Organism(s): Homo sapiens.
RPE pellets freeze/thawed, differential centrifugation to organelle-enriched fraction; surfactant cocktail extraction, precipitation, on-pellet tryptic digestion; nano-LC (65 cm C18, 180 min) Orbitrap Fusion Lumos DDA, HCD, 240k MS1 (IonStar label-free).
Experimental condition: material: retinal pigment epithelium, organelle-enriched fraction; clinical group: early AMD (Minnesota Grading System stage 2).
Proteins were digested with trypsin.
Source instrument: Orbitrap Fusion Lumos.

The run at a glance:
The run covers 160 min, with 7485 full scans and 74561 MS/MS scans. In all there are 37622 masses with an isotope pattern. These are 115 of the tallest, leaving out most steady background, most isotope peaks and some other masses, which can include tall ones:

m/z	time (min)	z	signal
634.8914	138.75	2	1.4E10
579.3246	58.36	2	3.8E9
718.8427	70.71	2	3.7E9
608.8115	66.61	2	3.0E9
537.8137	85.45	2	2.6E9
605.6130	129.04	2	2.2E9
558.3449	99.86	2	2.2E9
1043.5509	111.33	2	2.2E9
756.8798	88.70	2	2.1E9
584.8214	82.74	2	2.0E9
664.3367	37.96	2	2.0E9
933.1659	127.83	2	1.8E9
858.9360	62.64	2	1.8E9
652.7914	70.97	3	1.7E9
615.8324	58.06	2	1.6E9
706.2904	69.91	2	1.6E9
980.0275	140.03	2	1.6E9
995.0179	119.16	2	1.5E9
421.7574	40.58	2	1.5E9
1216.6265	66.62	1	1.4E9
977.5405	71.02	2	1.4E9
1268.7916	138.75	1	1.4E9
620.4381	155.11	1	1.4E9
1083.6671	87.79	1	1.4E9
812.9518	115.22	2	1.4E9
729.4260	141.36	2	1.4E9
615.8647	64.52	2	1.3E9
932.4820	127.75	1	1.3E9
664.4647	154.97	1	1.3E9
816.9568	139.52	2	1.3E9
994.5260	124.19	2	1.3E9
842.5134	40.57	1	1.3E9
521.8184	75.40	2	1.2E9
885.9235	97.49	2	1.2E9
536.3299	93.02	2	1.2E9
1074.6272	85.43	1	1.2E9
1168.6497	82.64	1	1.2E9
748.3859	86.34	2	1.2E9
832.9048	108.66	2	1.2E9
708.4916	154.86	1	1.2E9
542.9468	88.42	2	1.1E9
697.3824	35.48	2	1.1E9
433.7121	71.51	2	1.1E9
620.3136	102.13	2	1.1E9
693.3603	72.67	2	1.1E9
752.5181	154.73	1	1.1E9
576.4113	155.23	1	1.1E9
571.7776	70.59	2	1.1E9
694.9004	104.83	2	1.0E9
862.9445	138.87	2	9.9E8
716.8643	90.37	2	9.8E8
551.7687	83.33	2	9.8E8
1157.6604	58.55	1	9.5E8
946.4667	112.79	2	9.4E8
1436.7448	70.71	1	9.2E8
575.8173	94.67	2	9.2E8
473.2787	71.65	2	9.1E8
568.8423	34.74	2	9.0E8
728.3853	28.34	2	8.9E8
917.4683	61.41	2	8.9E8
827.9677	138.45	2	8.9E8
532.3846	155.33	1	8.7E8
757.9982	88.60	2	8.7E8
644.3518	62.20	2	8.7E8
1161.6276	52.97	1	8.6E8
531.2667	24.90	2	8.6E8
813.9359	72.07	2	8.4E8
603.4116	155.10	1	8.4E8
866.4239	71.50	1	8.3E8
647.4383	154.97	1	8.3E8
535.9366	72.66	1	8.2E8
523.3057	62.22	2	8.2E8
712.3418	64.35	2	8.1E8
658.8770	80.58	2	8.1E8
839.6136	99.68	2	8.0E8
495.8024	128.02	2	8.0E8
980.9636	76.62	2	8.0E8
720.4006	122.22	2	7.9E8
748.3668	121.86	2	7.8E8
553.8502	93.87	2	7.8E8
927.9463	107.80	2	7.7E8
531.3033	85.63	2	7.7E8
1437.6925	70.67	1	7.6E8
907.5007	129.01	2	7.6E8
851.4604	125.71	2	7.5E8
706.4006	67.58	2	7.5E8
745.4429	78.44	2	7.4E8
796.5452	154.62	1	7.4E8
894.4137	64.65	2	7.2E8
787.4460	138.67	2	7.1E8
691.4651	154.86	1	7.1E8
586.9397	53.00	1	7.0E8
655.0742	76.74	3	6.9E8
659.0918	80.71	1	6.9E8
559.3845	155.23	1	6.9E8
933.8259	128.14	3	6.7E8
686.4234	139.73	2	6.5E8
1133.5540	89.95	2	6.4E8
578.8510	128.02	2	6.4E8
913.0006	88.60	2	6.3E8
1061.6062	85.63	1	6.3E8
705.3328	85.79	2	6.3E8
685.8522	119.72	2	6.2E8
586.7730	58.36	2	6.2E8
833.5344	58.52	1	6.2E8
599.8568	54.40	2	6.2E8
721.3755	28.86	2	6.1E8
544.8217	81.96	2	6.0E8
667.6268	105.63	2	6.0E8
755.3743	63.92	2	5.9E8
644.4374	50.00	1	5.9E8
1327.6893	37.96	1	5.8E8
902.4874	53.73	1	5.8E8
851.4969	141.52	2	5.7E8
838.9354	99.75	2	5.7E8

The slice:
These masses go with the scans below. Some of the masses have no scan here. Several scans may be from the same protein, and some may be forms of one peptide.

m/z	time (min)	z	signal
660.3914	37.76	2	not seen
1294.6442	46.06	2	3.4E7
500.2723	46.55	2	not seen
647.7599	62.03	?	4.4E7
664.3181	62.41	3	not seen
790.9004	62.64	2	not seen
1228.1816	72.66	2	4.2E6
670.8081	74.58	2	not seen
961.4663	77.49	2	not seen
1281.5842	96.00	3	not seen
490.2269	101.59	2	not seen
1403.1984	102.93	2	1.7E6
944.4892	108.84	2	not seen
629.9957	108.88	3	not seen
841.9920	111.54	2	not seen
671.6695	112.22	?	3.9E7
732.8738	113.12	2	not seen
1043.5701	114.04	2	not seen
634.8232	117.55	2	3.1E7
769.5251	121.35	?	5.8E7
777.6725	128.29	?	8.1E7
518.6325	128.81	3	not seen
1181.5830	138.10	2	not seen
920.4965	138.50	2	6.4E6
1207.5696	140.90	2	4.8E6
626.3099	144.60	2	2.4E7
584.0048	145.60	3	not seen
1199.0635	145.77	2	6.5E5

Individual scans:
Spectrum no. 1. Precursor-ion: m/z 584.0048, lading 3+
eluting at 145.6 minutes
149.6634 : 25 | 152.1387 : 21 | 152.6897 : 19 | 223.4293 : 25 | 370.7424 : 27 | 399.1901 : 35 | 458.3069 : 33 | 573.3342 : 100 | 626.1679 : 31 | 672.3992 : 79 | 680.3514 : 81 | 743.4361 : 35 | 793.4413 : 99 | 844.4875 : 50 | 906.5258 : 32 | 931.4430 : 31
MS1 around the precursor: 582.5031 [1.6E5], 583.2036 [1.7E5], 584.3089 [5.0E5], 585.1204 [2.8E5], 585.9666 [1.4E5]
Marked peaks:
| m/z | ion |
|---|---|
| 458.3069 | y_4 |
| 573.3342 | y_5 +D |
| 672.3992 | y_6 +V |
| 743.4361 | y_7 +A |
| 844.4875 | y_8 +T |
| 680.3514 | b_6 |
| 793.4413 | b_7 +L |
| 906.5258 | b_8 +L |
Rank 1: C(+39.99)RPAVLLLTAVDLLGR
Match confidence: 0.35
Alternative assignments: none close

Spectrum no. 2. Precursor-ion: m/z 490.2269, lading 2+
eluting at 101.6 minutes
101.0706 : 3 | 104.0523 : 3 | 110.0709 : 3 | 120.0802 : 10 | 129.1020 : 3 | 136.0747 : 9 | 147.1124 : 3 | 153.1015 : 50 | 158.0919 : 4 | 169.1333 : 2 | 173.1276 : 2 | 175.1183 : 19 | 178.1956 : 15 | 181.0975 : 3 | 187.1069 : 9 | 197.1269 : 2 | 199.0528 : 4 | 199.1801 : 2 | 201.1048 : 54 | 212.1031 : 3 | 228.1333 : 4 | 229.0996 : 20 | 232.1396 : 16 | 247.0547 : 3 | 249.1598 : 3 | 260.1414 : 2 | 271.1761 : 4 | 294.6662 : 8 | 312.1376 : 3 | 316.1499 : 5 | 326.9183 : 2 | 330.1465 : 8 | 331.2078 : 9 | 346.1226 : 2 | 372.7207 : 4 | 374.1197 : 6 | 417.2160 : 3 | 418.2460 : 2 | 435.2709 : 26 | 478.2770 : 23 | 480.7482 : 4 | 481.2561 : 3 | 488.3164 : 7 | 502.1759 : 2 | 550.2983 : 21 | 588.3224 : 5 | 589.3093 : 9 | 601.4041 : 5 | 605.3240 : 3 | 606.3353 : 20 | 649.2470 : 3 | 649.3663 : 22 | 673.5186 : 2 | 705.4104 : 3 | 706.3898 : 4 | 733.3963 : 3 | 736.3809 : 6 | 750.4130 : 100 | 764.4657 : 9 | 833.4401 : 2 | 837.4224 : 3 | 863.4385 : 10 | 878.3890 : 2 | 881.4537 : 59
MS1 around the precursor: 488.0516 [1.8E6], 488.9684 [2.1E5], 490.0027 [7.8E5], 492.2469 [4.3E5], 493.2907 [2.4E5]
Marked peaks:
| m/z | ion |
|---|---|
| 175.1183 | y_1 +R |
| 232.1396 | y_2 +G |
| 331.2078 | y_3 +V |
| 478.2770 | y_4 +F |
| 606.3353 | y_5 +Q |
| 705.4104 | y_6 +V |
| 374.1197 | b_3 +C(+39.99)MV |
| 502.1759 | b_4 +Q |
| 649.2470 | b_5 +F |
| 158.0919 | y_1-17 |
| 589.3093 | y_5-17 |
| 247.0547 | a_2 |
| 346.1226 | a_3 |
| 101.0706 | imm(Q) |
| 104.0523 | imm(M) |
| 120.0802 | imm(F) |
Rank 1: C(+39.99)MVQFVGR
Match confidence: 0.75
Alternative assignments: none close

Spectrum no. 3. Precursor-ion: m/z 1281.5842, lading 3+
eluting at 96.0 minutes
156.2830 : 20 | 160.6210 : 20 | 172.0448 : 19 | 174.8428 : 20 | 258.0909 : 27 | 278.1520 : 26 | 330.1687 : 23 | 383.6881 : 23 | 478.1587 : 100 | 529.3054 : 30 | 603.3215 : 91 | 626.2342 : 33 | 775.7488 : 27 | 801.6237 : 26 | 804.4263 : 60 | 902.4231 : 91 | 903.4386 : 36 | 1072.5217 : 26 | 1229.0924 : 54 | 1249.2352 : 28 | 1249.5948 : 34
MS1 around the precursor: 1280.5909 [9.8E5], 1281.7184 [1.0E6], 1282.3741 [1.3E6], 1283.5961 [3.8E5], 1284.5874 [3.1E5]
Marked peaks: nothing assigned
Rank 1: unassigned

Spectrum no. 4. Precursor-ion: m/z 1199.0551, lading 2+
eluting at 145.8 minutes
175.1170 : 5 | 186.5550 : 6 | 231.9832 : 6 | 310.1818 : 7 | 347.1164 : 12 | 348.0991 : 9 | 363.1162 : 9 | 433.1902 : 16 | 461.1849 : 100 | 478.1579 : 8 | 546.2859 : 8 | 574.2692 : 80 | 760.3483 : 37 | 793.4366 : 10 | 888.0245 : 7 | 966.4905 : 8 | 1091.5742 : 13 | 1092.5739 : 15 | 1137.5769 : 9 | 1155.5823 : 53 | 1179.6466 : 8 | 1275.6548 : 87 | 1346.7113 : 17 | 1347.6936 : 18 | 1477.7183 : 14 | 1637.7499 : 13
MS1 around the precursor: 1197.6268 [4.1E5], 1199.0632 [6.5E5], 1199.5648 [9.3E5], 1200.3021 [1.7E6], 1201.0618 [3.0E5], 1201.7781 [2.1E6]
Marked peaks:
| m/z | ion |
|---|---|
| 310.1818 | y_2 +YK |
| 793.4366 | y_7 |
| 1091.5742 | y_10 +PSN |
| 546.2859 | y_10^2 |
| 1275.6548 | y_12 +PS |
| 1346.7113 | y_13 +A |
| 1477.7183 | y_14 +M |
| 1637.7499 | y_15 +C(+57.02) |
| 348.0991 | b_3 +C(+39.99)GF |
| 461.1849 | b_4 +L |
| 574.2692 | b_5 +L |
| 760.3483 | b_6 +W |
| 433.1902 | a_4 |
| 347.1164 | internal-WC(+57.02) |
| 363.1162 | internal-C(+57.02)MA |
| 478.1579 | internal-WC(+57.02)M |
| 1092.5739 | y_10+i |
Rank 1: C(+39.99)GFLLWC(+57.02)MAPSPSNGAELLYK
Match confidence: 0.70
Alternative assignments: none close

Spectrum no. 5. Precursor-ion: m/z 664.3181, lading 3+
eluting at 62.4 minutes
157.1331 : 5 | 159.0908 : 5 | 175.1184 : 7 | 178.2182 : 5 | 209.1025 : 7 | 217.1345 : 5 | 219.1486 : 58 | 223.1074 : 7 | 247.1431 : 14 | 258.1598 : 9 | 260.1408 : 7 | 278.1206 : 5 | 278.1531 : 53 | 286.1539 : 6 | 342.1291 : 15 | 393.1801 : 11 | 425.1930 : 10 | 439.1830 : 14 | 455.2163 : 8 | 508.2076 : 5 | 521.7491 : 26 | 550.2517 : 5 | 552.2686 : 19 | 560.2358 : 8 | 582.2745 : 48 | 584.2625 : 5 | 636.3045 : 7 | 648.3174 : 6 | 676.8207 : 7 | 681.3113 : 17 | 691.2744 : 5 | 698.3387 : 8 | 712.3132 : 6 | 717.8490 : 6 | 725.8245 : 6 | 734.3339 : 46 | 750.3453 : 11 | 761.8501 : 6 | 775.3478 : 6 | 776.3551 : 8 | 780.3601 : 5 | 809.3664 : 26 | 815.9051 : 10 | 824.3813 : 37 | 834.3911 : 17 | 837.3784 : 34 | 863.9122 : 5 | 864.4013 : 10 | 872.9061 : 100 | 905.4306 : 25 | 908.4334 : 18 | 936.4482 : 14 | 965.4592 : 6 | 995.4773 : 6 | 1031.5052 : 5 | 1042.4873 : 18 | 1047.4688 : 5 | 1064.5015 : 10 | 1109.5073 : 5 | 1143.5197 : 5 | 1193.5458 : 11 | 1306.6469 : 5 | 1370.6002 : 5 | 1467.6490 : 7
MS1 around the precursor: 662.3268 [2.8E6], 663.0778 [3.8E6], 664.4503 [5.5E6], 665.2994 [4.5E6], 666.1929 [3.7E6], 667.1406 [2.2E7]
Marked peaks:
| m/z | ion |
|---|---|
| 278.1531 | y_2 +MK |
| 393.1801 | y_3 +D |
| 508.2076 | y_4 +D |
| 636.3045 | y_5 +K |
| 750.3453 | y_6 +N |
| 837.3784 | y_7 +S |
| 936.4482 | y_8 +V |
| 1064.5015 | y_9 +Q |
| 1193.5458 | y_10 +E |
| 824.3813 | y_14^2 |
| 872.9061 | y_15^2 +P |
| 582.2745 | y_15^3 |
| 247.1431 | b_2 +VF |
| 260.1408 | y_2-18 |
| 1047.4688 | y_9-17 |
| 864.4013 | y_15-17^2 |
| 219.1486 | a_2 |
| 342.1291 | internal-PDE |
| 439.1830 | internal-PPDE |
| 455.2163 | internal-PDEI |
| 552.2686 | internal-PPDEI |
| 681.3113 | internal-PPDEIE |
| 712.3132 | internal-PDEIEQ |
Rank 1: VFPPDEIEQVSNKDDMK
Match confidence: 0.99
Alternative assignments: none close

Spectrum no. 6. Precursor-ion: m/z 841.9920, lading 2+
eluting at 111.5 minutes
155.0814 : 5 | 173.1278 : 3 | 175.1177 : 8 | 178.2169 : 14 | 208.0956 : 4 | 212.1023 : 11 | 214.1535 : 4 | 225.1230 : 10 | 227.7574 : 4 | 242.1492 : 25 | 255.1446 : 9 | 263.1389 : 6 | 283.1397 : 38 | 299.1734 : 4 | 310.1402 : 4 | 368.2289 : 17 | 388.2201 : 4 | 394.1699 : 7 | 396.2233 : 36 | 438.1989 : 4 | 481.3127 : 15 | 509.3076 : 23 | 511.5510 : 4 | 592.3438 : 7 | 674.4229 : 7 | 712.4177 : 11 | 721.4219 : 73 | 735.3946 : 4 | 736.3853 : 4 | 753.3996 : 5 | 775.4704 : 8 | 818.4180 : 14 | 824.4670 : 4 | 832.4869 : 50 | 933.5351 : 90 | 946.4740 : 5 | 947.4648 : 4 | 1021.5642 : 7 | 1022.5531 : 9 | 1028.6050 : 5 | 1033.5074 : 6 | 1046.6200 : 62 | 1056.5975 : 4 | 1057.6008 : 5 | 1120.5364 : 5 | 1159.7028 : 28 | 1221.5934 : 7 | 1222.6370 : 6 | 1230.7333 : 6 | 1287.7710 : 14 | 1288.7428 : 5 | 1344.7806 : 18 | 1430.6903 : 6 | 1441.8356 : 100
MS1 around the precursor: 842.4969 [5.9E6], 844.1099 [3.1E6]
Marked peaks:
| m/z | ion |
|---|---|
| 175.1177 | y_1 +R |
| 674.4229 | y_6 |
| 775.4704 | y_7 +T |
| 832.4869 | y_8 +G |
| 933.5351 | y_9 +T |
| 1046.6200 | y_10 +L |
| 1159.7028 | y_11 +L |
| 1230.7333 | y_12 +A |
| 1287.7710 | y_13 +G |
| 1344.7806 | y_14 +G |
| 1441.8356 | y_15 +P |
| 721.4219 | y_15^2 |
| 242.1492 | b_2 +LQ |
| 396.2233 | b_4 +PG |
| 1028.6050 | y_10-18 |
| 712.4177 | y_15-18^2 |
| 225.1230 | b_2-17 |
| 214.1535 | a_2 |
| 368.2289 | a_4 |
| 155.0814 | internal-PG |
| 212.1023 | internal-PGG |
| 283.1397 | internal-QPG |
| 299.1734 | internal-GGAL |
| 509.3076 | internal-PGGALL |
Rank 1: LQPGGALLTGTSSVLLR
Match confidence: 0.99
Alternative assignments: none close

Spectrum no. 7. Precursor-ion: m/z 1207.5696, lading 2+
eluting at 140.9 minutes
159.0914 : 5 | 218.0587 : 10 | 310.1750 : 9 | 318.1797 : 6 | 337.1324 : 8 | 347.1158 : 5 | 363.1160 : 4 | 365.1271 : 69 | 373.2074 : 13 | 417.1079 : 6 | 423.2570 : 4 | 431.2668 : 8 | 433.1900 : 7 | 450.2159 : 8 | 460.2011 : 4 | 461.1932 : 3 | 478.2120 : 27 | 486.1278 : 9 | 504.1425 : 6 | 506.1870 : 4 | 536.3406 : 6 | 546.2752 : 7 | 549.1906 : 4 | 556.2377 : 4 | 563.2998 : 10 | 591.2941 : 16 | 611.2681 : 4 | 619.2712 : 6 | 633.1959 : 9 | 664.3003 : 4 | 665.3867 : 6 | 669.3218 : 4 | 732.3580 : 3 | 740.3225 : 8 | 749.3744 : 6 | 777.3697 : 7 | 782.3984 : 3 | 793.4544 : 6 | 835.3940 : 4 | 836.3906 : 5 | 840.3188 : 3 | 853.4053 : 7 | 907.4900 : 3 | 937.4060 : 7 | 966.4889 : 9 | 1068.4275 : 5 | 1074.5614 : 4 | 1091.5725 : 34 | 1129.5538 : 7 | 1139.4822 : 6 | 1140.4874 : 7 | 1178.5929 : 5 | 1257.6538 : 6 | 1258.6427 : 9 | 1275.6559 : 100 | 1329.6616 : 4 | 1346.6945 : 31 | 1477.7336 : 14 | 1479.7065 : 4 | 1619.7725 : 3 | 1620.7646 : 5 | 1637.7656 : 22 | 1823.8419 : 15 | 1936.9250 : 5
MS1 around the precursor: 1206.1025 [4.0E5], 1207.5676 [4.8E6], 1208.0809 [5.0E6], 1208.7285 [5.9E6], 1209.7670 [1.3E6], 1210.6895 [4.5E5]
Marked peaks:
| m/z | ion |
|---|---|
| 310.1750 | y_2 +YK |
| 423.2570 | y_3 +L |
| 536.3406 | y_4 +L |
| 665.3867 | y_5 +E |
| 907.4900 | y_8 +NGA |
| 1091.5725 | y_10 +PS |
| 1178.5929 | y_11 +S |
| 1275.6559 | y_12 +P |
| 1346.6945 | y_13 +A |
| 1477.7336 | y_14 +M |
| 1637.7656 | y_15 +C(+57.02) |
| 1823.8419 | y_16 +W |
| 1936.9250 | y_17 +L |
| 218.0587 | b_2 +C(+57.02)G |
| 365.1271 | b_3 +F |
| 478.2120 | b_4 +L |
| 591.2941 | b_5 +L |
| 777.3697 | b_6 +W |
| 937.4060 | b_7 +C(+57.02) |
| 1139.4822 | b_9 +MA |
| 1257.6538 | y_12-18 |
| 1329.6616 | y_13-17 |
| 347.1158 | b_3-18 |
| 460.2011 | b_4-18 |
| 337.1324 | a_3 |
| 450.2159 | a_4 |
| 563.2998 | a_5 |
| 749.3744 | a_6 |
| 318.1797 | internal-GFL |
| 363.1160 | internal-C(+57.02)MA |
| 431.2668 | internal-GFLL |
| 549.1906 | internal-WC(+57.02)MA |
| 556.2377 | internal-PSNGAE |
| 159.0914 | imm(W) |
| 1140.4874 | b_9+i |
Rank 1: C(+57.02)GFLLWC(+57.02)MAPSPSNGAELLYK
Match confidence: 0.99
Alternative assignments: none close

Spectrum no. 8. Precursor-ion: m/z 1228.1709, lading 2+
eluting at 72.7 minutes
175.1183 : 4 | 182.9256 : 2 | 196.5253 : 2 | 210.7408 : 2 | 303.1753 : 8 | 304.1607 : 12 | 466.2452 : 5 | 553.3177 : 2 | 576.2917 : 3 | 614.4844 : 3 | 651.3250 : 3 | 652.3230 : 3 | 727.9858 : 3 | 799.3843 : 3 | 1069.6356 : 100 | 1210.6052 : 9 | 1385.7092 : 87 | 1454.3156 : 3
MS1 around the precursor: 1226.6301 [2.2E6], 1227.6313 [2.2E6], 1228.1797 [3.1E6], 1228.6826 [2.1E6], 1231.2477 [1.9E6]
Marked peaks: nothing assigned
Rank 1: unidentified

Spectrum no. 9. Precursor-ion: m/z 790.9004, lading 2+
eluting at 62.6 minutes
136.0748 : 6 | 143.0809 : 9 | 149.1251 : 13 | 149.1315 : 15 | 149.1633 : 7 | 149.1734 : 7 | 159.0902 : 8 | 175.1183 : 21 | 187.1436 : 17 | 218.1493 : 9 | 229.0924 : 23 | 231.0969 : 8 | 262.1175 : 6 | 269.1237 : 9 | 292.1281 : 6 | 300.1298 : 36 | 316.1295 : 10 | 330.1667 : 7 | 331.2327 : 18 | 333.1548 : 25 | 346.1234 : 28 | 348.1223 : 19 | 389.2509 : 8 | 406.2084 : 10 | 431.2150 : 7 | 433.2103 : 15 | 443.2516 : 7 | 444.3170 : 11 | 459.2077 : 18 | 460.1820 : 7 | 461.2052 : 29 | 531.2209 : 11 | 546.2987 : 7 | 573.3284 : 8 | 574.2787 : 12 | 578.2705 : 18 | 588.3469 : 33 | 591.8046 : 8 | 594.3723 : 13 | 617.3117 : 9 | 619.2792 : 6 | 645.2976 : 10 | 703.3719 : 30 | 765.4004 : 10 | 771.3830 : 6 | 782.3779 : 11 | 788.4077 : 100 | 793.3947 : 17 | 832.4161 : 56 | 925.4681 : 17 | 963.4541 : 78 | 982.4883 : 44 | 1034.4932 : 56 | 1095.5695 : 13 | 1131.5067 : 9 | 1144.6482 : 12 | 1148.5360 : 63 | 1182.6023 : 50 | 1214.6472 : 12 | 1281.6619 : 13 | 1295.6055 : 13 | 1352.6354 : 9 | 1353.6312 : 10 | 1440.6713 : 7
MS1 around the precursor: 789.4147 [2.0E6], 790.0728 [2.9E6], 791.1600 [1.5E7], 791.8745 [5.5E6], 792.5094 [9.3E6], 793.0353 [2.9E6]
Marked peaks:
| m/z | ion |
|---|---|
| 175.1183 | y_1 +R |
| 578.2705 | y_6 |
| 788.4077 | y_8 +PI |
| 925.4681 | y_9 +H |
| 982.4883 | y_10 +G |
| 1095.5695 | y_11 +L |
| 1182.6023 | y_12 +S |
| 591.8046 | y_12^2 |
| 1281.6619 | y_13 +V |
| 229.0924 | b_3 +NGG |
| 300.1298 | b_4 +A |
| 793.3947 | b_9 |
| 771.3830 | y_8-17 |
| 765.4004 | a_9 |
Rank 1: NGGAVSLGHPIGMSGAR
Match confidence: 0.99
Alternative assignments: none close

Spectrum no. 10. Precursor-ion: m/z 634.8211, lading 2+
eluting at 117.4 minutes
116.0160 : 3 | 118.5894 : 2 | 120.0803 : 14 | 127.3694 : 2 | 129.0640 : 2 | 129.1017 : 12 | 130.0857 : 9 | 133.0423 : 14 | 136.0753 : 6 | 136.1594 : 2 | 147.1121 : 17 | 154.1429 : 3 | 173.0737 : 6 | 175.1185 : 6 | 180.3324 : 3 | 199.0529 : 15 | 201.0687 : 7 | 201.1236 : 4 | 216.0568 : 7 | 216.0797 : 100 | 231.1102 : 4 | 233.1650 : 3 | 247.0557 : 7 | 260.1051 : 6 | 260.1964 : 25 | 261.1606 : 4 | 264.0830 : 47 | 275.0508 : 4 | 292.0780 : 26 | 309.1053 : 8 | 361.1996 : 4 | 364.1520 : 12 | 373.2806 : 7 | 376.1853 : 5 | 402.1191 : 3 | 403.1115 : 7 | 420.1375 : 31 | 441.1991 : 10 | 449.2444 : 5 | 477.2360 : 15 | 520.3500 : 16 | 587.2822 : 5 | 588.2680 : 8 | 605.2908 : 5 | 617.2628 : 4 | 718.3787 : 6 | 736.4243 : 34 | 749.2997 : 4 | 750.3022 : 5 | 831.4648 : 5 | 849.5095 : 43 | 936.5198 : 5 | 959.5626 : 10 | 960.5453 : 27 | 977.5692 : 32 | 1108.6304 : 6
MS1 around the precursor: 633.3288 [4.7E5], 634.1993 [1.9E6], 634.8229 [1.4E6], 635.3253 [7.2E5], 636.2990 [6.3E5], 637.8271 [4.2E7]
Marked peaks:
| m/z | ion |
|---|---|
| 147.1121 | y_1 +K |
| 260.1964 | y_2 +L |
| 373.2806 | y_3 +I |
| 520.3500 | y_4 +F |
| 736.4243 | y_6 +TD |
| 849.5095 | y_7 +L |
| 977.5692 | y_8 +Q |
| 292.0780 | b_2 +C(+57.02)M |
| 420.1375 | b_3 +Q |
| 749.2997 | b_6 +LTD |
| 129.1017 | y_1-18 |
| 130.0857 | y_1-17 |
| 959.5626 | y_8-18 |
| 960.5453 | y_8-17 |
| 403.1115 | b_3-17 |
| 133.0423 | a_1 |
| 264.0830 | a_2 |
| 233.1650 | internal-FI-28 |
| 260.1051 | internal-MQ |
| 261.1606 | internal-FI |
| 364.1520 | internal-TDF |
| 376.1853 | internal-DFI |
| 477.2360 | internal-LTDF |
| 120.0803 | imm(F) |
Rank 1: C(+57.02)MQLTDFILK
Match confidence: 0.99
Alternative assignments: none close

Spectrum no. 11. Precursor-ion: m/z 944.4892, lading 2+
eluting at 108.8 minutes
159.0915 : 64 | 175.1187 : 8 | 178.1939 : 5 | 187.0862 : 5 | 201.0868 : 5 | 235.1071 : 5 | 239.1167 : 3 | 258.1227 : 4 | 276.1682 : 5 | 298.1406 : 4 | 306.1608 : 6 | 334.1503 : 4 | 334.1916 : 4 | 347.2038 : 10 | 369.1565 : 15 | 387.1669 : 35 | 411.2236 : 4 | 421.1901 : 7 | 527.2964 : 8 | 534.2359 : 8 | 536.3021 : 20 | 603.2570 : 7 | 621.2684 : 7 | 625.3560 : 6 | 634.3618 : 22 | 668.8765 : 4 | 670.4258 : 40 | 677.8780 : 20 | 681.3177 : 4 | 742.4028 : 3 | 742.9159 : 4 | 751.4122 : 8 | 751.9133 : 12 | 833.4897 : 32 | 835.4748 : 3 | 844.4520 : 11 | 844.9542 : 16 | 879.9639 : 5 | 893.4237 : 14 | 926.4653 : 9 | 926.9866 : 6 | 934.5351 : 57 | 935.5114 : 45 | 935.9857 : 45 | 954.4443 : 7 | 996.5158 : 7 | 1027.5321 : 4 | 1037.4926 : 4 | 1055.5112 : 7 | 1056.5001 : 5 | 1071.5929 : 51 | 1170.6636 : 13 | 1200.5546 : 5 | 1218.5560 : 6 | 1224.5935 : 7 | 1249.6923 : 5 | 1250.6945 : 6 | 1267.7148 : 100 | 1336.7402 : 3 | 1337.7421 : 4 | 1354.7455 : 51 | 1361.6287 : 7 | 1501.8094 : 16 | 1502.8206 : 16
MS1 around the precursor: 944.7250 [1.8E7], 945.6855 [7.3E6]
Marked peaks:
| m/z | ion |
|---|---|
| 175.1187 | y_1 +R |
| 276.1682 | y_2 +T |
| 347.2038 | y_3 +A |
| 670.4258 | y_6 +PLL |
| 833.4897 | y_7 +Y |
| 934.5351 | y_8 +T |
| 1071.5929 | y_9 +H |
| 536.3021 | y_9^2 |
| 1170.6636 | y_10 +V |
| 1267.7148 | y_11 +P |
| 634.3618 | y_11^2 |
| 1354.7455 | y_12 +S |
| 677.8780 | y_12^2 |
| 1501.8094 | y_13 +F |
| 751.4122 | y_13^2 |
| 844.4520 | y_14^2 +W |
| 879.9639 | y_15^2 +A |
| 201.0868 | b_2 +EA |
| 387.1669 | b_3 +W |
| 534.2359 | b_4 +F |
| 621.2684 | b_5 +S |
| 954.4443 | b_8 +PVH |
| 1218.5560 | b_10 +TY |
| 527.2964 | y_9-18^2 |
| 1249.6923 | y_11-18 |
| 1250.6945 | y_11-17 |
| 625.3560 | y_11-18^2 |
| 1336.7402 | y_12-18 |
| 668.8765 | y_12-18^2 |
| 742.4028 | y_13-18^2 |
| 369.1565 | b_3-18 |
| 603.2570 | b_5-18 |
| 1037.4926 | b_9-18 |
| 1200.5546 | b_10-18 |
| 935.9857 | parent-17^2 |
| 235.1071 | internal-FS |
| 258.1227 | internal-AW |
| 421.1901 | internal-WFS |
| 159.0915 | imm(W) |
| 751.9133 | y_13^2+i |
| 844.9542 | y_14^2+i |
| 1337.7421 | y_12-18+i |
| 1502.8206 | y_13+i |
Rank 1: EAWFSPVHTYPLLATR
Match confidence: 0.99
Alternative assignments: none close

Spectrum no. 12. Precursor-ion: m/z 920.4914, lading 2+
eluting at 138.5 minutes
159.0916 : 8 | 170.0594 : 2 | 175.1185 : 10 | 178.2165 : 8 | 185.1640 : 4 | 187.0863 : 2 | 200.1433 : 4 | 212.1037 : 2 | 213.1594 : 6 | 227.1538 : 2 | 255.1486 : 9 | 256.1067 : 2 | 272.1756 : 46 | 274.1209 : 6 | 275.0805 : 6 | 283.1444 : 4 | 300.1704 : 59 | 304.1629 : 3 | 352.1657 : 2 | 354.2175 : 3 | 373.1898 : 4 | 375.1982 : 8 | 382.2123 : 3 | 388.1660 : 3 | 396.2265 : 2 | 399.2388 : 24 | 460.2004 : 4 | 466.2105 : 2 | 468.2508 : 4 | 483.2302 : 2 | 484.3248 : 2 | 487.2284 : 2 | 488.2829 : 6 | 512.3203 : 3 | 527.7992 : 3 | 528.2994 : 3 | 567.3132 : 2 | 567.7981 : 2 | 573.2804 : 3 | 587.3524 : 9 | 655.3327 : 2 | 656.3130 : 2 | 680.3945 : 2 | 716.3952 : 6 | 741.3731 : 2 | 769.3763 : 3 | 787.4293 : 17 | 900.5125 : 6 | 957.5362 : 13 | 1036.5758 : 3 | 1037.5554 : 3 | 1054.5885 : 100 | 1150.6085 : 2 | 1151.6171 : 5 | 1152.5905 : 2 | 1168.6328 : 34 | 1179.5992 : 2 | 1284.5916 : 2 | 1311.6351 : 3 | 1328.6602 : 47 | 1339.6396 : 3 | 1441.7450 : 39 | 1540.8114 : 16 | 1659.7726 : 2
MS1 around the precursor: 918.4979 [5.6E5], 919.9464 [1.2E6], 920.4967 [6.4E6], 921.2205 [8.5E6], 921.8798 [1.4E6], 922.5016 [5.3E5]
Marked peaks:
| m/z | ion |
|---|---|
| 175.1185 | y_1 +R |
| 304.1629 | y_2 +E |
| 375.1982 | y_3 +A |
| 488.2829 | y_4 +I |
| 587.3524 | y_5 +V |
| 716.3952 | y_6 +E |
| 787.4293 | y_7 +A |
| 900.5125 | y_8 +L |
| 957.5362 | y_9 +G |
| 1054.5885 | y_10 +P |
| 527.7992 | y_10^2 |
| 1168.6328 | y_11 +N |
| 1328.6602 | y_12 +C(+57.02) |
| 1441.7450 | y_13 +L |
| 1540.8114 | y_14 +V |
| 300.1704 | b_2 +WL |
| 399.2388 | b_3 +V |
| 512.3203 | b_4 +L |
| 1036.5758 | y_10-18 |
| 1037.5554 | y_10-17 |
| 1311.6351 | y_12-17 |
| 769.3763 | b_6-17 |
| 272.1756 | a_2 |
| 484.3248 | a_4 |
| 185.1640 | internal-LV-28 |
| 212.1037 | internal-NP |
| 213.1594 | internal-LV |
| 274.1209 | internal-LC(+57.02) |
| 275.0805 | internal-C(+57.02)N |
| 373.1898 | internal-VLC(+57.02) |
| 388.1660 | internal-LC(+57.02)N |
| 567.3132 | internal-PGLAEV |
| 159.0916 | imm(W) |
| 528.2994 | y_10^2+i |
Rank 1: WLVLC(+57.02)NPGLAEVIAER
Match confidence: 0.99
Alternative assignments: none close

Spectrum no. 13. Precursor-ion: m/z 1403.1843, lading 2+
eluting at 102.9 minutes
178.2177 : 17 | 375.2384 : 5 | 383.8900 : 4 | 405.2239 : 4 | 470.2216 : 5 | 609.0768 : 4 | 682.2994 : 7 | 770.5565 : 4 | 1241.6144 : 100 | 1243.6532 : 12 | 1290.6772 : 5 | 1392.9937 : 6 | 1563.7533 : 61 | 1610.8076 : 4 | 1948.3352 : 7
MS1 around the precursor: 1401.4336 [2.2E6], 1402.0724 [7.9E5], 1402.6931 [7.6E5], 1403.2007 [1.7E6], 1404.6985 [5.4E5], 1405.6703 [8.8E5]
Marked peaks: nothing assigned
Rank 1: no reliable match

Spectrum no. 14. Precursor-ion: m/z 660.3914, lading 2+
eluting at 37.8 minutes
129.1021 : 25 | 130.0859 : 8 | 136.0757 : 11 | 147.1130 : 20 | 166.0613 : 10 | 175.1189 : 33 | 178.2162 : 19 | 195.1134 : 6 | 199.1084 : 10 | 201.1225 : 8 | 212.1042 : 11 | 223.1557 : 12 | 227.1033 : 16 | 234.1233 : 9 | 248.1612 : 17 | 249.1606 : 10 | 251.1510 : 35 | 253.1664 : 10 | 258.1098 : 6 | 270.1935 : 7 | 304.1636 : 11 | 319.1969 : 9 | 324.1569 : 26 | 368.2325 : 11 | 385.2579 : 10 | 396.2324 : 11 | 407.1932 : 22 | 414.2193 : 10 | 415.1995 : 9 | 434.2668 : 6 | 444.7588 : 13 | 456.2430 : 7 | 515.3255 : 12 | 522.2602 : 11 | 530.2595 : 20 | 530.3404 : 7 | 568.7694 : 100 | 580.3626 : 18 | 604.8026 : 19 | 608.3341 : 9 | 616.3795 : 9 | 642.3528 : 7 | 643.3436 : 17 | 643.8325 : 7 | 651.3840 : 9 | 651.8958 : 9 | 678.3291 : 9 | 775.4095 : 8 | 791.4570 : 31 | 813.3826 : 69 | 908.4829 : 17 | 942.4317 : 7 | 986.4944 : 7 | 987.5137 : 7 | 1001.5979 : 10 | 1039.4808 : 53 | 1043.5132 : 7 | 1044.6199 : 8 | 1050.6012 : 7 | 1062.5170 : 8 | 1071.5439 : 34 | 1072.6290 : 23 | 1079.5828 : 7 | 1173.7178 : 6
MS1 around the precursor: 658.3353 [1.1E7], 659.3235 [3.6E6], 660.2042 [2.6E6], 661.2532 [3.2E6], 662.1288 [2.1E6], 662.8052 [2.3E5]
Marked peaks:
| m/z | ion |
|---|---|
| 147.1130 | y_1 +K |
| 248.1612 | y_2 +T |
| 319.1969 | y_3 +A |
| 1050.6012 | y_10 |
| 270.1935 | b_2 +LR |
| 580.3626 | b_5 +PVN |
| 791.4570 | b_7 +PN |
| 396.2324 | b_7^2 |
| 444.7588 | b_8^2 +P |
| 1001.5979 | b_9 +L |
| 1072.6290 | b_10 +A |
| 129.1021 | y_1-18 |
| 130.0859 | y_1-17 |
| 253.1664 | b_2-17 |
| 651.3840 | parent-18^2 |
| 651.8958 | parent-17^2 |
Rank 1: LRPVNPNPLATK
Match confidence: 0.99
Alternative assignments: none close
Probably co-isolated: LHYYETPTGIK/2 at m/z 661.34, with b_2 251.1510, b_3 414.2193, y_5 515.3255, y_8 908.4829, y_9 1071.5439

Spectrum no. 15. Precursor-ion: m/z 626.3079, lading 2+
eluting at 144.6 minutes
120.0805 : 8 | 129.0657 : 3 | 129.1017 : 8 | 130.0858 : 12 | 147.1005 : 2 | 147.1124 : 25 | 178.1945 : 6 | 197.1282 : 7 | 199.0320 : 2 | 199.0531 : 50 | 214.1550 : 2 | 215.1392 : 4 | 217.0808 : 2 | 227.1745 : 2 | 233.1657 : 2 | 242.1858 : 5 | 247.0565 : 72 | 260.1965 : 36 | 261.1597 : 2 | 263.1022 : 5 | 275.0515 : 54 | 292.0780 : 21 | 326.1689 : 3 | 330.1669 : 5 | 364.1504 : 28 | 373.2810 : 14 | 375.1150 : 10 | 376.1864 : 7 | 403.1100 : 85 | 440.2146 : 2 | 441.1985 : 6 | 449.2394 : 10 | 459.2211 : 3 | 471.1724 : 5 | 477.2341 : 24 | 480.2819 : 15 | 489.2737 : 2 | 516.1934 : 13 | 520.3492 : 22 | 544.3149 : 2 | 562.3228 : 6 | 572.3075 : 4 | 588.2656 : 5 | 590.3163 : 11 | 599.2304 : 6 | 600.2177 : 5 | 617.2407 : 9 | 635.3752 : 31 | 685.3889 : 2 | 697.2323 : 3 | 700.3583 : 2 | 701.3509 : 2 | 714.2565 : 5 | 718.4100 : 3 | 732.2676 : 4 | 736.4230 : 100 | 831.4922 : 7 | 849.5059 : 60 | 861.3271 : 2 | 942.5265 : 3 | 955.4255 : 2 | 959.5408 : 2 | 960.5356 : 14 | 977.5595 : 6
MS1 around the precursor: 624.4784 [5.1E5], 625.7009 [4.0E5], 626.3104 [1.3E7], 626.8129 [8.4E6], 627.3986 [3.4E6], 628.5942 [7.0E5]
Relative to scan 10, this peptide measures about 17.03 Da lighter. The peaks in common include that scan's y_1, y_2, y_3, y_4, y_6, y_7 and y_8. Shifted by that mass: scan 10's b_2 to 275.0515, b_3 to 403.1100, b_6 to 732.2676.
Marked peaks:
| m/z | ion |
|---|---|
| 147.1124 | y_1 +K |
| 260.1965 | y_2 +L |
| 373.2810 | y_3 +I |
| 520.3492 | y_4 +F |
| 635.3752 | y_5 +D |
| 736.4230 | y_6 +T |
| 849.5059 | y_7 +L |
| 977.5595 | y_8 +Q |
| 275.0515 | b_2 +C(+39.99)M |
| 403.1100 | b_3 +Q |
| 516.1934 | b_4 +L |
| 617.2407 | b_5 +T |
| 732.2676 | b_6 +D |
| 129.1017 | y_1-18 |
| 130.0858 | y_1-17 |
| 242.1858 | y_2-18 |
| 718.4100 | y_6-18 |
| 831.4922 | y_7-18 |
| 960.5356 | y_8-17 |
| 480.2819 | y_8-18^2 |
| 599.2304 | b_5-18 |
| 600.2177 | b_5-17 |
| 714.2565 | b_6-18 |
| 861.3271 | b_7-18 |
| 247.0565 | a_2 |
| 375.1150 | a_3 |
| 197.1282 | internal-LT-18 |
| 215.1392 | internal-LT |
| 217.0808 | internal-TD |
| 227.1745 | internal-IL |
| 233.1657 | internal-FI-28 |
| 261.1597 | internal-FI |
| 263.1022 | internal-DF |
| 330.1669 | internal-LTD |
| 364.1504 | internal-TDF |
| 376.1864 | internal-DFI |
| 477.2341 | internal-LTDF |
| 489.2737 | internal-DFIL |
| 120.0805 | imm(F) |
Rank 1: C(+39.99)MQLTDFILK
Match confidence: 0.75
Alternative assignments: none close

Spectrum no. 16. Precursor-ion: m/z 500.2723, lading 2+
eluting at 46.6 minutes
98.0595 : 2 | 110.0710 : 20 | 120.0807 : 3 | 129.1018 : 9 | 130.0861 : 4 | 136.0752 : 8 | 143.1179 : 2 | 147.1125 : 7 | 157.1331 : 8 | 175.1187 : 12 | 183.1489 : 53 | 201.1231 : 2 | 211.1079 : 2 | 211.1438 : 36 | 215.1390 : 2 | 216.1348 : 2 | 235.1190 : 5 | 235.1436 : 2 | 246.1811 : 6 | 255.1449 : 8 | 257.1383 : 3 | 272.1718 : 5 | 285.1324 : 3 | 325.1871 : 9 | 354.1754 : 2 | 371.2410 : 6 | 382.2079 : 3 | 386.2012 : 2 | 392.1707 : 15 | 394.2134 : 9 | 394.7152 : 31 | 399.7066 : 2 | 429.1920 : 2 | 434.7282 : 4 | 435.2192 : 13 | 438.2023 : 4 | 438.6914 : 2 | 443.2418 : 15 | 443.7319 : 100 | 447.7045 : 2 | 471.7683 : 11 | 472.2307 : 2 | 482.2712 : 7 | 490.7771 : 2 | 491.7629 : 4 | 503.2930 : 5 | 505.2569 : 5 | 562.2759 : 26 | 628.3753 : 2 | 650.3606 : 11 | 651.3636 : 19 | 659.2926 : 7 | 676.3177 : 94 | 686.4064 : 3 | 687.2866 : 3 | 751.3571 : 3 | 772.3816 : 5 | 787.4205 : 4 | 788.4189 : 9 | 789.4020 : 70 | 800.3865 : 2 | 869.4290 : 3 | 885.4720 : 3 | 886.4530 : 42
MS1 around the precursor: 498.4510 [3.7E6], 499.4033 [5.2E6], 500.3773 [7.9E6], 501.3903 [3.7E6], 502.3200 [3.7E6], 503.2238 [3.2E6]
Marked peaks:
| m/z | ion |
|---|---|
| 175.1187 | y_1 +R |
| 392.1707 | y_3 +GC(+57.02) |
| 505.2569 | y_4 +L |
| 562.2759 | y_5 +G |
| 676.3177 | y_6 +N |
| 789.4020 | y_7 +L |
| 886.4530 | y_8 +P |
| 443.7319 | y_8^2 |
| 211.1438 | b_2 +IP |
| 659.2926 | y_6-17 |
| 772.3816 | y_7-17 |
| 869.4290 | y_8-17 |
| 435.2192 | y_8-17^2 |
| 183.1489 | a_2 |
| 491.7629 | parent-17^2 |
| 325.1871 | internal-PLN |
| 382.2079 | internal-PLNG |
Rank 1: IPLNGLGC(+57.02)R
Match confidence: 0.99
Alternative assignments: none close

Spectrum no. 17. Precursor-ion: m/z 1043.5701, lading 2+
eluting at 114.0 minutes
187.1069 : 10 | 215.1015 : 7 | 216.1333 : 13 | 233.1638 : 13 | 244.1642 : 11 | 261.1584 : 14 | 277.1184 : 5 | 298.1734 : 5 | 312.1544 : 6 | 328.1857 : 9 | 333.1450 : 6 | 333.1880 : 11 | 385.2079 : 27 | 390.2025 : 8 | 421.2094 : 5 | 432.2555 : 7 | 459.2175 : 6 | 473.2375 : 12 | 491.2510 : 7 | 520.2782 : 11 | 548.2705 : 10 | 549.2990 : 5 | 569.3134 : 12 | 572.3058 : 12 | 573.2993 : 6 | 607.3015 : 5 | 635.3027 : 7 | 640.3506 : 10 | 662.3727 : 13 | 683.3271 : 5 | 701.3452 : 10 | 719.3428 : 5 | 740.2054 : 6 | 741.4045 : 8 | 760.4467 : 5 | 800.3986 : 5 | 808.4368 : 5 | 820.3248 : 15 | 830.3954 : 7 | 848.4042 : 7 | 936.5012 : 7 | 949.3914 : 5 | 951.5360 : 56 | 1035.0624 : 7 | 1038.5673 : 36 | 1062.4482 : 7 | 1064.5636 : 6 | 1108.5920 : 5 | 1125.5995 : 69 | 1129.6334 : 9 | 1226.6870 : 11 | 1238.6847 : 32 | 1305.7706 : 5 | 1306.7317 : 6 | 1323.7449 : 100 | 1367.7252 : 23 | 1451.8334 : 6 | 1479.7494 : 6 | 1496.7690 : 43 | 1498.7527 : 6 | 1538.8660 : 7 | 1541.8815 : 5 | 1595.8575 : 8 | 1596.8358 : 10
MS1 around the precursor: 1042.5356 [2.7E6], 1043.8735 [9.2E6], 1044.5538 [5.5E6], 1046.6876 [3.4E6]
Marked peaks:
| m/z | ion |
|---|---|
| 1129.6334 | y_10 |
| 1226.6870 | y_11 +P |
| 1323.7449 | y_12 +P |
| 662.3727 | y_12^2 |
| 1451.8334 | y_13 +K |
| 1538.8660 | y_14 +S |
| 215.1015 | b_2 +DV |
| 328.1857 | b_3 +L |
| 385.2079 | b_4 +G |
| 548.2705 | b_5 +Y |
| 635.3027 | b_6 +S |
| 187.1069 | a_2 |
| 520.2782 | a_5 |
| 1035.0624 | parent-17^2 |
| 421.2094 | internal-LGYS |
Rank 1: DVLGYSKPPGALQLMQQLK
Match confidence: 0.99
Alternative assignments: none close
Probably co-isolated: LFETVEELSSPLTAHVTGR/2 at m/z 1043.54, with b_2 261.1584, y_3 333.1880, b_3 390.2025, y_4 432.2555, b_4 491.2510, y_5 569.3134, y_6 640.3506, b_7 848.4042, y_9 951.5360, y_10 1038.5673, y_11 1125.5995, y_12 1238.6847, y_13 1367.7252, y_14 1496.7690

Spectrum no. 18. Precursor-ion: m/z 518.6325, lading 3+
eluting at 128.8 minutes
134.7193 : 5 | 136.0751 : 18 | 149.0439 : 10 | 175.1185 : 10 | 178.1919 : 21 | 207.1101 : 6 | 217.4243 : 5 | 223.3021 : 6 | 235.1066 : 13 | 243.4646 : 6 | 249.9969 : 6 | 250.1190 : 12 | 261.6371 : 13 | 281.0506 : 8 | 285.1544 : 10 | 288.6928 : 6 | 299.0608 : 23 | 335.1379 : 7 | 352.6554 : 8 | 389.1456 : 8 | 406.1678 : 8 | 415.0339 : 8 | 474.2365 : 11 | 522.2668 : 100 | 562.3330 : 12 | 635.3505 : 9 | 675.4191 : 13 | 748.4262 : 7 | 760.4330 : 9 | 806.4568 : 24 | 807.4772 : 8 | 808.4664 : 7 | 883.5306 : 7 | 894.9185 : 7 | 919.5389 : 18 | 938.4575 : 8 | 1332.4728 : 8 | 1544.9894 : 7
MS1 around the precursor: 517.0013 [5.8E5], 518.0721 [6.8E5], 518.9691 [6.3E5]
Marked peaks:
| m/z | ion |
|---|---|
| 175.1185 | y_1 +R |
| 522.2668 | y_4 +PSY |
| 261.6371 | y_4^2 |
| 635.3505 | y_5 +L |
| 748.4262 | y_6 +L |
| 562.3330 | b_5 |
| 675.4191 | b_6 +L |
| 806.4568 | b_7 +M |
| 919.5389 | b_8 +L |
| 136.0751 | imm(Y) |
Rank 1: TPHLLLMLLPSYR
Match confidence: 0.99
Alternative assignments: none close

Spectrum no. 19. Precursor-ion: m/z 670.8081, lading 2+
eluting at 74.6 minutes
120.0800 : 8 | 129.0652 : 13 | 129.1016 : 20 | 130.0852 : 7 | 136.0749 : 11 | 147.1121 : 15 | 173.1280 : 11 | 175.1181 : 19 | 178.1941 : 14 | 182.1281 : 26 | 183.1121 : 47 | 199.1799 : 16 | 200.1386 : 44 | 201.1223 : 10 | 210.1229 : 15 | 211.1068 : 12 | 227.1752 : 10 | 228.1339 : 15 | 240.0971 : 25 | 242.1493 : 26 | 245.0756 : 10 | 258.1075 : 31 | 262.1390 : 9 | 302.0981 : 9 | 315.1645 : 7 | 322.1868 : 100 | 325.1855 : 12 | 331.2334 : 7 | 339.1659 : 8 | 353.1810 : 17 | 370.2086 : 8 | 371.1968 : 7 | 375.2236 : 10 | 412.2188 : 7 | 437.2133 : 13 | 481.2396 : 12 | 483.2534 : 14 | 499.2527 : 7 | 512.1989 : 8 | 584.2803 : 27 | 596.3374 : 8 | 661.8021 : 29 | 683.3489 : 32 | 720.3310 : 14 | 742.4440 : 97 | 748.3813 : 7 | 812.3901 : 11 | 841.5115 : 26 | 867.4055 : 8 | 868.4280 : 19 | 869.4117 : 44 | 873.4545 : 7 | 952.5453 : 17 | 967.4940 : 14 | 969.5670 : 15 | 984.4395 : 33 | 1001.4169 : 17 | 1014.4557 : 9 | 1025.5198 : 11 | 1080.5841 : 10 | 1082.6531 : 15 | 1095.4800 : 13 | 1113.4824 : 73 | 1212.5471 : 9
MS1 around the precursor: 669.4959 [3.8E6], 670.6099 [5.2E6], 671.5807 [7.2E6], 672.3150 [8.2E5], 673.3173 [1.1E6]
Marked peaks:
| m/z | ion |
|---|---|
| 175.1181 | y_1 +R |
| 322.1868 | y_2 +F |
| 437.2133 | y_3 +D |
| 584.2803 | y_4 +F |
| 683.3489 | y_5 +V |
| 812.3901 | y_6 +E |
| 869.4117 | y_7 +G |
| 984.4395 | y_8 +D |
| 1113.4824 | y_9 +E |
| 1212.5471 | y_10 +V |
| 228.1339 | b_2 +QV |
| 1095.4800 | y_9-18 |
| 210.1229 | b_2-18 |
| 211.1068 | b_2-17 |
| 339.1659 | b_3-18 |
| 512.1989 | b_5-17 |
| 1001.4169 | b_9-18 |
| 200.1386 | a_2 |
| 661.8021 | parent-18^2 |
| 245.0756 | internal-ED |
| 302.0981 | internal-EDG |
| 120.0800 | imm(F) |
Rank 1: QVEDGEVFDFR
Match confidence: 0.99
Alternative assignments: none close

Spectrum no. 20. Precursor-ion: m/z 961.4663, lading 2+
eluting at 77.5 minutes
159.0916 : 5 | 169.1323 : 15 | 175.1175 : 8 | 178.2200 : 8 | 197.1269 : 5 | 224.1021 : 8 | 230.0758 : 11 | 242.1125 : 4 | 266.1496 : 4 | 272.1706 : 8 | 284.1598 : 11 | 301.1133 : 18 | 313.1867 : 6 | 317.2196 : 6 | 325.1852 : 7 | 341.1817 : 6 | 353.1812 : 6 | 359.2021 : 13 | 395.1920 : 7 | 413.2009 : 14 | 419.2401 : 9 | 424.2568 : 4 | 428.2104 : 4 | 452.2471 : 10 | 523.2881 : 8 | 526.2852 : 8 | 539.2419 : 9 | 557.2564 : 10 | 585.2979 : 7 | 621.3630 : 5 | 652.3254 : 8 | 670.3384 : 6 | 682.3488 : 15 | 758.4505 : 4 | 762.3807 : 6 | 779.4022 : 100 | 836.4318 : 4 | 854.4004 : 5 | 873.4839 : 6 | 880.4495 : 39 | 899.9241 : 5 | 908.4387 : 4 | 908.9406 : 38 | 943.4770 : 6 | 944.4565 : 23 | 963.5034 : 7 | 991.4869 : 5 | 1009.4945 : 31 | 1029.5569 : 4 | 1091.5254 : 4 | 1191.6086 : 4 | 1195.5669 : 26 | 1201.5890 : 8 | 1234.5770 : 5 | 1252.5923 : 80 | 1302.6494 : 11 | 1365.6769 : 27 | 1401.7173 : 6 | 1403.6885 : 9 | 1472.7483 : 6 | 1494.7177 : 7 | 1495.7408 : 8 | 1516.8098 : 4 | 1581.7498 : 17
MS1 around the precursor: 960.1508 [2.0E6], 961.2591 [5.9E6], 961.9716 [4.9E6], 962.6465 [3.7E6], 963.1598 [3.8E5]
Marked peaks:
| m/z | ion |
|---|---|
| 175.1175 | y_1 +R |
| 272.1706 | y_2 +P |
| 359.2021 | y_3 +S |
| 585.2979 | y_5 +PE |
| 682.3488 | y_6 +P |
| 779.4022 | y_7 +P |
| 880.4495 | y_8 +T |
| 1009.4945 | y_9 +E |
| 1195.5669 | y_10 +W |
| 1252.5923 | y_11 +G |
| 1365.6769 | y_12 +I |
| 1494.7177 | y_13 +E |
| 1581.7498 | y_14 +S |
| 242.1125 | b_3 +GSP |
| 341.1817 | b_4 +V |
| 428.2104 | b_5 +S |
| 557.2564 | b_6 +E |
| 670.3384 | b_7 +I |
| 762.3807 | y_7-17 |
| 991.4869 | y_9-18 |
| 1234.5770 | y_11-18 |
| 224.1021 | b_3-18 |
| 539.2419 | b_6-18 |
| 652.3254 | b_7-18 |
| 313.1867 | a_4 |
| 169.1323 | internal-PV-28 |
| 197.1269 | internal-PV |
| 266.1496 | internal-SPV-18 |
| 284.1598 | internal-SPV |
| 413.2009 | internal-PVSE |
| 526.2852 | internal-PVSEI |
| 159.0916 | imm(W) |
Rank 1: GSPVSEIGWETPPPESPR
Match confidence: 0.99
Alternative assignments: none close

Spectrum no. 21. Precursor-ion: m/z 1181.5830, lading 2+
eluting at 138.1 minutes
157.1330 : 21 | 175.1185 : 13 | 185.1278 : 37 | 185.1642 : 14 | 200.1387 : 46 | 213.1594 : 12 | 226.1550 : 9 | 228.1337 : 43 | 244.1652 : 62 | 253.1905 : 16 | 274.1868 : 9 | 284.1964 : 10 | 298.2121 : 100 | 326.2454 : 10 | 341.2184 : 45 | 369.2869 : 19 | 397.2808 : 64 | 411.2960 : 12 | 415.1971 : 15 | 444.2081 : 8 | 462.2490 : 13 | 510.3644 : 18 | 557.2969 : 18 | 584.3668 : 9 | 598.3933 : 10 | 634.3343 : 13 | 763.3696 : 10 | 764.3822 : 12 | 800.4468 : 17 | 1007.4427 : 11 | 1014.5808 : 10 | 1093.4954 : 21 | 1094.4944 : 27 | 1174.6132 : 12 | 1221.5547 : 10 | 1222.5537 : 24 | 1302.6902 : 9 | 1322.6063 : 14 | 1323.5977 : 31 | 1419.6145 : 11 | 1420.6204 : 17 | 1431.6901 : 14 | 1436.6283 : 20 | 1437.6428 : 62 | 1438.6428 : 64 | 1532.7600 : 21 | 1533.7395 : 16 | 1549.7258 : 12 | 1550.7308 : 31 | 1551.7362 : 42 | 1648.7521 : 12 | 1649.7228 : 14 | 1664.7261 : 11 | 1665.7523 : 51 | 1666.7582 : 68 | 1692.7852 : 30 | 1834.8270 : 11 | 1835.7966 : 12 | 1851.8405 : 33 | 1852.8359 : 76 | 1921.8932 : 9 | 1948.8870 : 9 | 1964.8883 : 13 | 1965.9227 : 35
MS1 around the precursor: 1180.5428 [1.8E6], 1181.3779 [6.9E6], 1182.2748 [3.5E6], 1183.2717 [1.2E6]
Marked peaks:
| m/z | ion |
|---|---|
| 244.1652 | y_2 +PK |
| 598.3933 | y_5 +QLL |
| 800.4468 | y_7 +SD |
| 1014.5808 | y_9 +TL |
| 1174.6132 | y_10 +C(+57.02) |
| 1302.6902 | y_11 +Q |
| 1431.6901 | y_12 +E |
| 1532.7600 | y_13 +T |
| 1692.7852 | y_14 +C(+57.02) |
| 228.1337 | b_2 +NL |
| 341.2184 | b_3 +I |
| 557.2969 | b_5 +TD |
| 1649.7228 | b_14 |
| 226.1550 | y_2-18 |
| 200.1387 | a_2 |
| 444.2081 | internal-LSDQ |
Rank 1: NLITDIC(+57.02)TEQC(+57.02)TLSDQLLPK
Match confidence: 0.99
Alternative assignments: none close
Probably co-isolated: ALLVLWDINTQSNEETAGMVR/2 at m/z 1180.60, with y_1 175.1185, b_2 185.1278, y_2 274.1868, b_3 298.2121, b_4 397.2808, y_4 462.2490, b_5 510.3644, y_6 634.3343, y_10 1093.4954, y_11 1221.5547, y_12 1322.6063, y_14 1549.7258

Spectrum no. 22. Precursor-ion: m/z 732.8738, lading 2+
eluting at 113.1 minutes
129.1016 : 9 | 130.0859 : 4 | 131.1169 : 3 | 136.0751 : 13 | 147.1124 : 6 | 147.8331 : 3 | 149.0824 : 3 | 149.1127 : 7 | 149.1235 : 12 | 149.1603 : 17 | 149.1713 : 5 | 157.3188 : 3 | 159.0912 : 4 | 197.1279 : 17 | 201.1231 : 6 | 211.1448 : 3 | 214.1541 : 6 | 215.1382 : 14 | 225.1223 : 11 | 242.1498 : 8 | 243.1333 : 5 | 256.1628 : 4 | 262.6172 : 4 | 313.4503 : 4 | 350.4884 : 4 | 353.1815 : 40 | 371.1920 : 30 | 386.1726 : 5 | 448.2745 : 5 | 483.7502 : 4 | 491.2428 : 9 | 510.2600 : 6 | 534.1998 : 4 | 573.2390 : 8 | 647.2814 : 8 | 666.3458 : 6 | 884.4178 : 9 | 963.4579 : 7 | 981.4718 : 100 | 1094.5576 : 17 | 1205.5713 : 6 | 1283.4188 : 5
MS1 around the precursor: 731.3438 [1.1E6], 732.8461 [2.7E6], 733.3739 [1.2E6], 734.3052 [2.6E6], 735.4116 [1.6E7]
Marked peaks:
| m/z | ion |
|---|---|
| 147.1124 | y_1 +K |
| 448.2745 | y_4 +LTS |
| 666.3458 | y_6 +SM |
| 884.4178 | y_8 +SM |
| 981.4718 | y_9 +P |
| 491.2428 | y_9^2 |
| 1094.5576 | y_10 +L |
| 243.1333 | b_2 +EL |
| 371.1920 | b_3 +Q |
| 129.1016 | y_1-18 |
| 130.0859 | y_1-17 |
| 963.4579 | y_9-18 |
| 225.1223 | b_2-18 |
| 353.1815 | b_3-18 |
| 215.1382 | a_2 |
| 211.1448 | internal-LP |
| 214.1541 | internal-LQ-28 |
| 242.1498 | internal-LQ |
| 534.1998 | internal-PSMSM |
Rank 1: ELQLPSMSMLTSK
Match confidence: 0.99
Alternative assignments: none close

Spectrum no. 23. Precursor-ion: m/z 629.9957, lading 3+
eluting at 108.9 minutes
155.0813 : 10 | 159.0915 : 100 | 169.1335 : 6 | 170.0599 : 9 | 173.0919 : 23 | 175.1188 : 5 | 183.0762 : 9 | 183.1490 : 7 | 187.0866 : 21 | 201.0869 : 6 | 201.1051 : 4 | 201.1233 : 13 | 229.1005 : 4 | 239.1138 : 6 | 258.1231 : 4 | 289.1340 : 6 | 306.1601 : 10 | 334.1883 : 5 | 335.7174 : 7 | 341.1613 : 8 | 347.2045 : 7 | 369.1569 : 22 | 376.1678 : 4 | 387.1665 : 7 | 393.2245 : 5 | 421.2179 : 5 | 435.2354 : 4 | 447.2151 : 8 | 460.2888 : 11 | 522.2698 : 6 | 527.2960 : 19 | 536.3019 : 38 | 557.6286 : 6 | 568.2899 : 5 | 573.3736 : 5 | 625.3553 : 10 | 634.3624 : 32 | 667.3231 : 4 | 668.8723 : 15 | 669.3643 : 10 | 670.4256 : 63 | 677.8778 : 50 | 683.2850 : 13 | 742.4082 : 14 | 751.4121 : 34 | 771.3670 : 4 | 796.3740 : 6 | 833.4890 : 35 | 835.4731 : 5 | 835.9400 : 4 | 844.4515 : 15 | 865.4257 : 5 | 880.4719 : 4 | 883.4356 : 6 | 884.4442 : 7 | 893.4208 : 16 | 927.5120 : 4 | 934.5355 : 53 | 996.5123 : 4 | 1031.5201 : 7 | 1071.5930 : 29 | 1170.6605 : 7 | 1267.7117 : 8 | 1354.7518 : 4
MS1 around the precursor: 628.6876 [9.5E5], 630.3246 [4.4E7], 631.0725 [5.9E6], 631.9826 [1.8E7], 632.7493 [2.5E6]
The same neutral mass as scan 11, at another charge and at about the same time. The peaks in common include that scan's y_9^2, y_10, y_11, y_11^2, y_12, y_12^2, y_13^2 and y_14^2.
Marked peaks:
| m/z | ion |
|---|---|
| 175.1188 | y_1 +R |
| 347.2045 | y_3 +AT |
| 460.2888 | y_4 +L |
| 573.3736 | y_5 +L |
| 670.4256 | y_6 +P |
| 335.7174 | y_6^2 |
| 833.4890 | y_7 +Y |
| 934.5355 | y_8 +T |
| 1071.5930 | y_9 +H |
| 536.3019 | y_9^2 |
| 1170.6605 | y_10 +V |
| 1267.7117 | y_11 +P |
| 634.3624 | y_11^2 |
| 1354.7518 | y_12 +S |
| 677.8778 | y_12^2 |
| 751.4121 | y_13^2 +F |
| 844.4515 | y_14^2 +W |
| 201.0869 | b_2 +EA |
| 387.1665 | b_3 +W |
| 527.2960 | y_9-18^2 |
| 625.3553 | y_11-18^2 |
| 668.8723 | y_12-18^2 |
| 669.3643 | y_12-17^2 |
| 742.4082 | y_13-18^2 |
| 835.9400 | y_14-17^2 |
| 183.0762 | b_2-18 |
| 369.1569 | b_3-18 |
| 173.0919 | a_2 |
| 239.1138 | internal-HT |
| 258.1231 | internal-AW |
| 334.1883 | internal-PVH |
| 421.2179 | internal-SPVH |
| 435.2354 | internal-PVHT |
| 159.0915 | imm(W) |
Rank 1: EAWFSPVHTYPLLATR
Match confidence: 0.99
Alternative assignments: none close

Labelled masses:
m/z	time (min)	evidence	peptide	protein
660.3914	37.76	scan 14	LRPVNPNPLATK	FXR2
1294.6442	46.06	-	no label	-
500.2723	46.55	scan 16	IPLNGLGC(+57.02)R	MET
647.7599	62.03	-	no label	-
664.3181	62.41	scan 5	VFPPDEIEQVSNKDDMK	MTCH1
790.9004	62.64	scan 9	NGGAVSLGHPIGMSGAR	ACAT1
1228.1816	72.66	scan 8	no label	-
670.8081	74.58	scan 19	QVEDGEVFDFR	NCKAP1
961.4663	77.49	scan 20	GSPVSEIGWETPPPESPR	SNTB1
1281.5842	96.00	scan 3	no label	-
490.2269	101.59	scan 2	C(+39.99)MVQFVGR (uncertain)	MTCH1, if the peptide is right
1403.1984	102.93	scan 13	no label	-
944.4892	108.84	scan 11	EAWFSPVHTYPLLATR	SNTB1
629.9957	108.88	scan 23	EAWFSPVHTYPLLATR	SNTB1
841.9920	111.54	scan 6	LQPGGALLTGTSSVLLR	PEX6
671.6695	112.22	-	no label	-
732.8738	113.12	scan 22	ELQLPSMSMLTSK	HUWE1
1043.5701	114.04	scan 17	DVLGYSKPPGALQLMQQLK	D2HGDH
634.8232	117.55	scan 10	C(+57.02)MQLTDFILK	RPL14
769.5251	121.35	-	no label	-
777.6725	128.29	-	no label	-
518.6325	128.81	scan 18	TPHLLLMLLPSYR	TGFB2
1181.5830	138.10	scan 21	NLITDIC(+57.02)TEQC(+57.02)TLSDQLLPK	NCKAP1
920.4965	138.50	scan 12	WLVLC(+57.02)NPGLAEVIAER	PYGM
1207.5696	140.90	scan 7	C(+57.02)GFLLWC(+57.02)MAPSPSNGAELLYK	REEP5
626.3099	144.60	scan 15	C(+39.99)MQLTDFILK (uncertain)	RPL14, if the peptide is right
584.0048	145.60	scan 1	C(+39.99)RPAVLLLTAVDLLGR (only a guess)	PEX6, if the peptide is right
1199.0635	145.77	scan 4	C(+39.99)GFLLWC(+57.02)MAPSPSNGAELLYK (uncertain)	REEP5, if the peptide is right

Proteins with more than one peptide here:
- Scans 11, 20 and 23: 2 peptides of Beta-1-syntrophin (SNTB1, Q13884). These scans cover residues 204-221 and 364-379 of its 538 residues.
- Scans 19 and 21: 2 peptides of Nck-associated protein 1 (NCKAP1, Q9Y2A7). These scans cover residues 474-484 and 612-631 of its 1128 residues.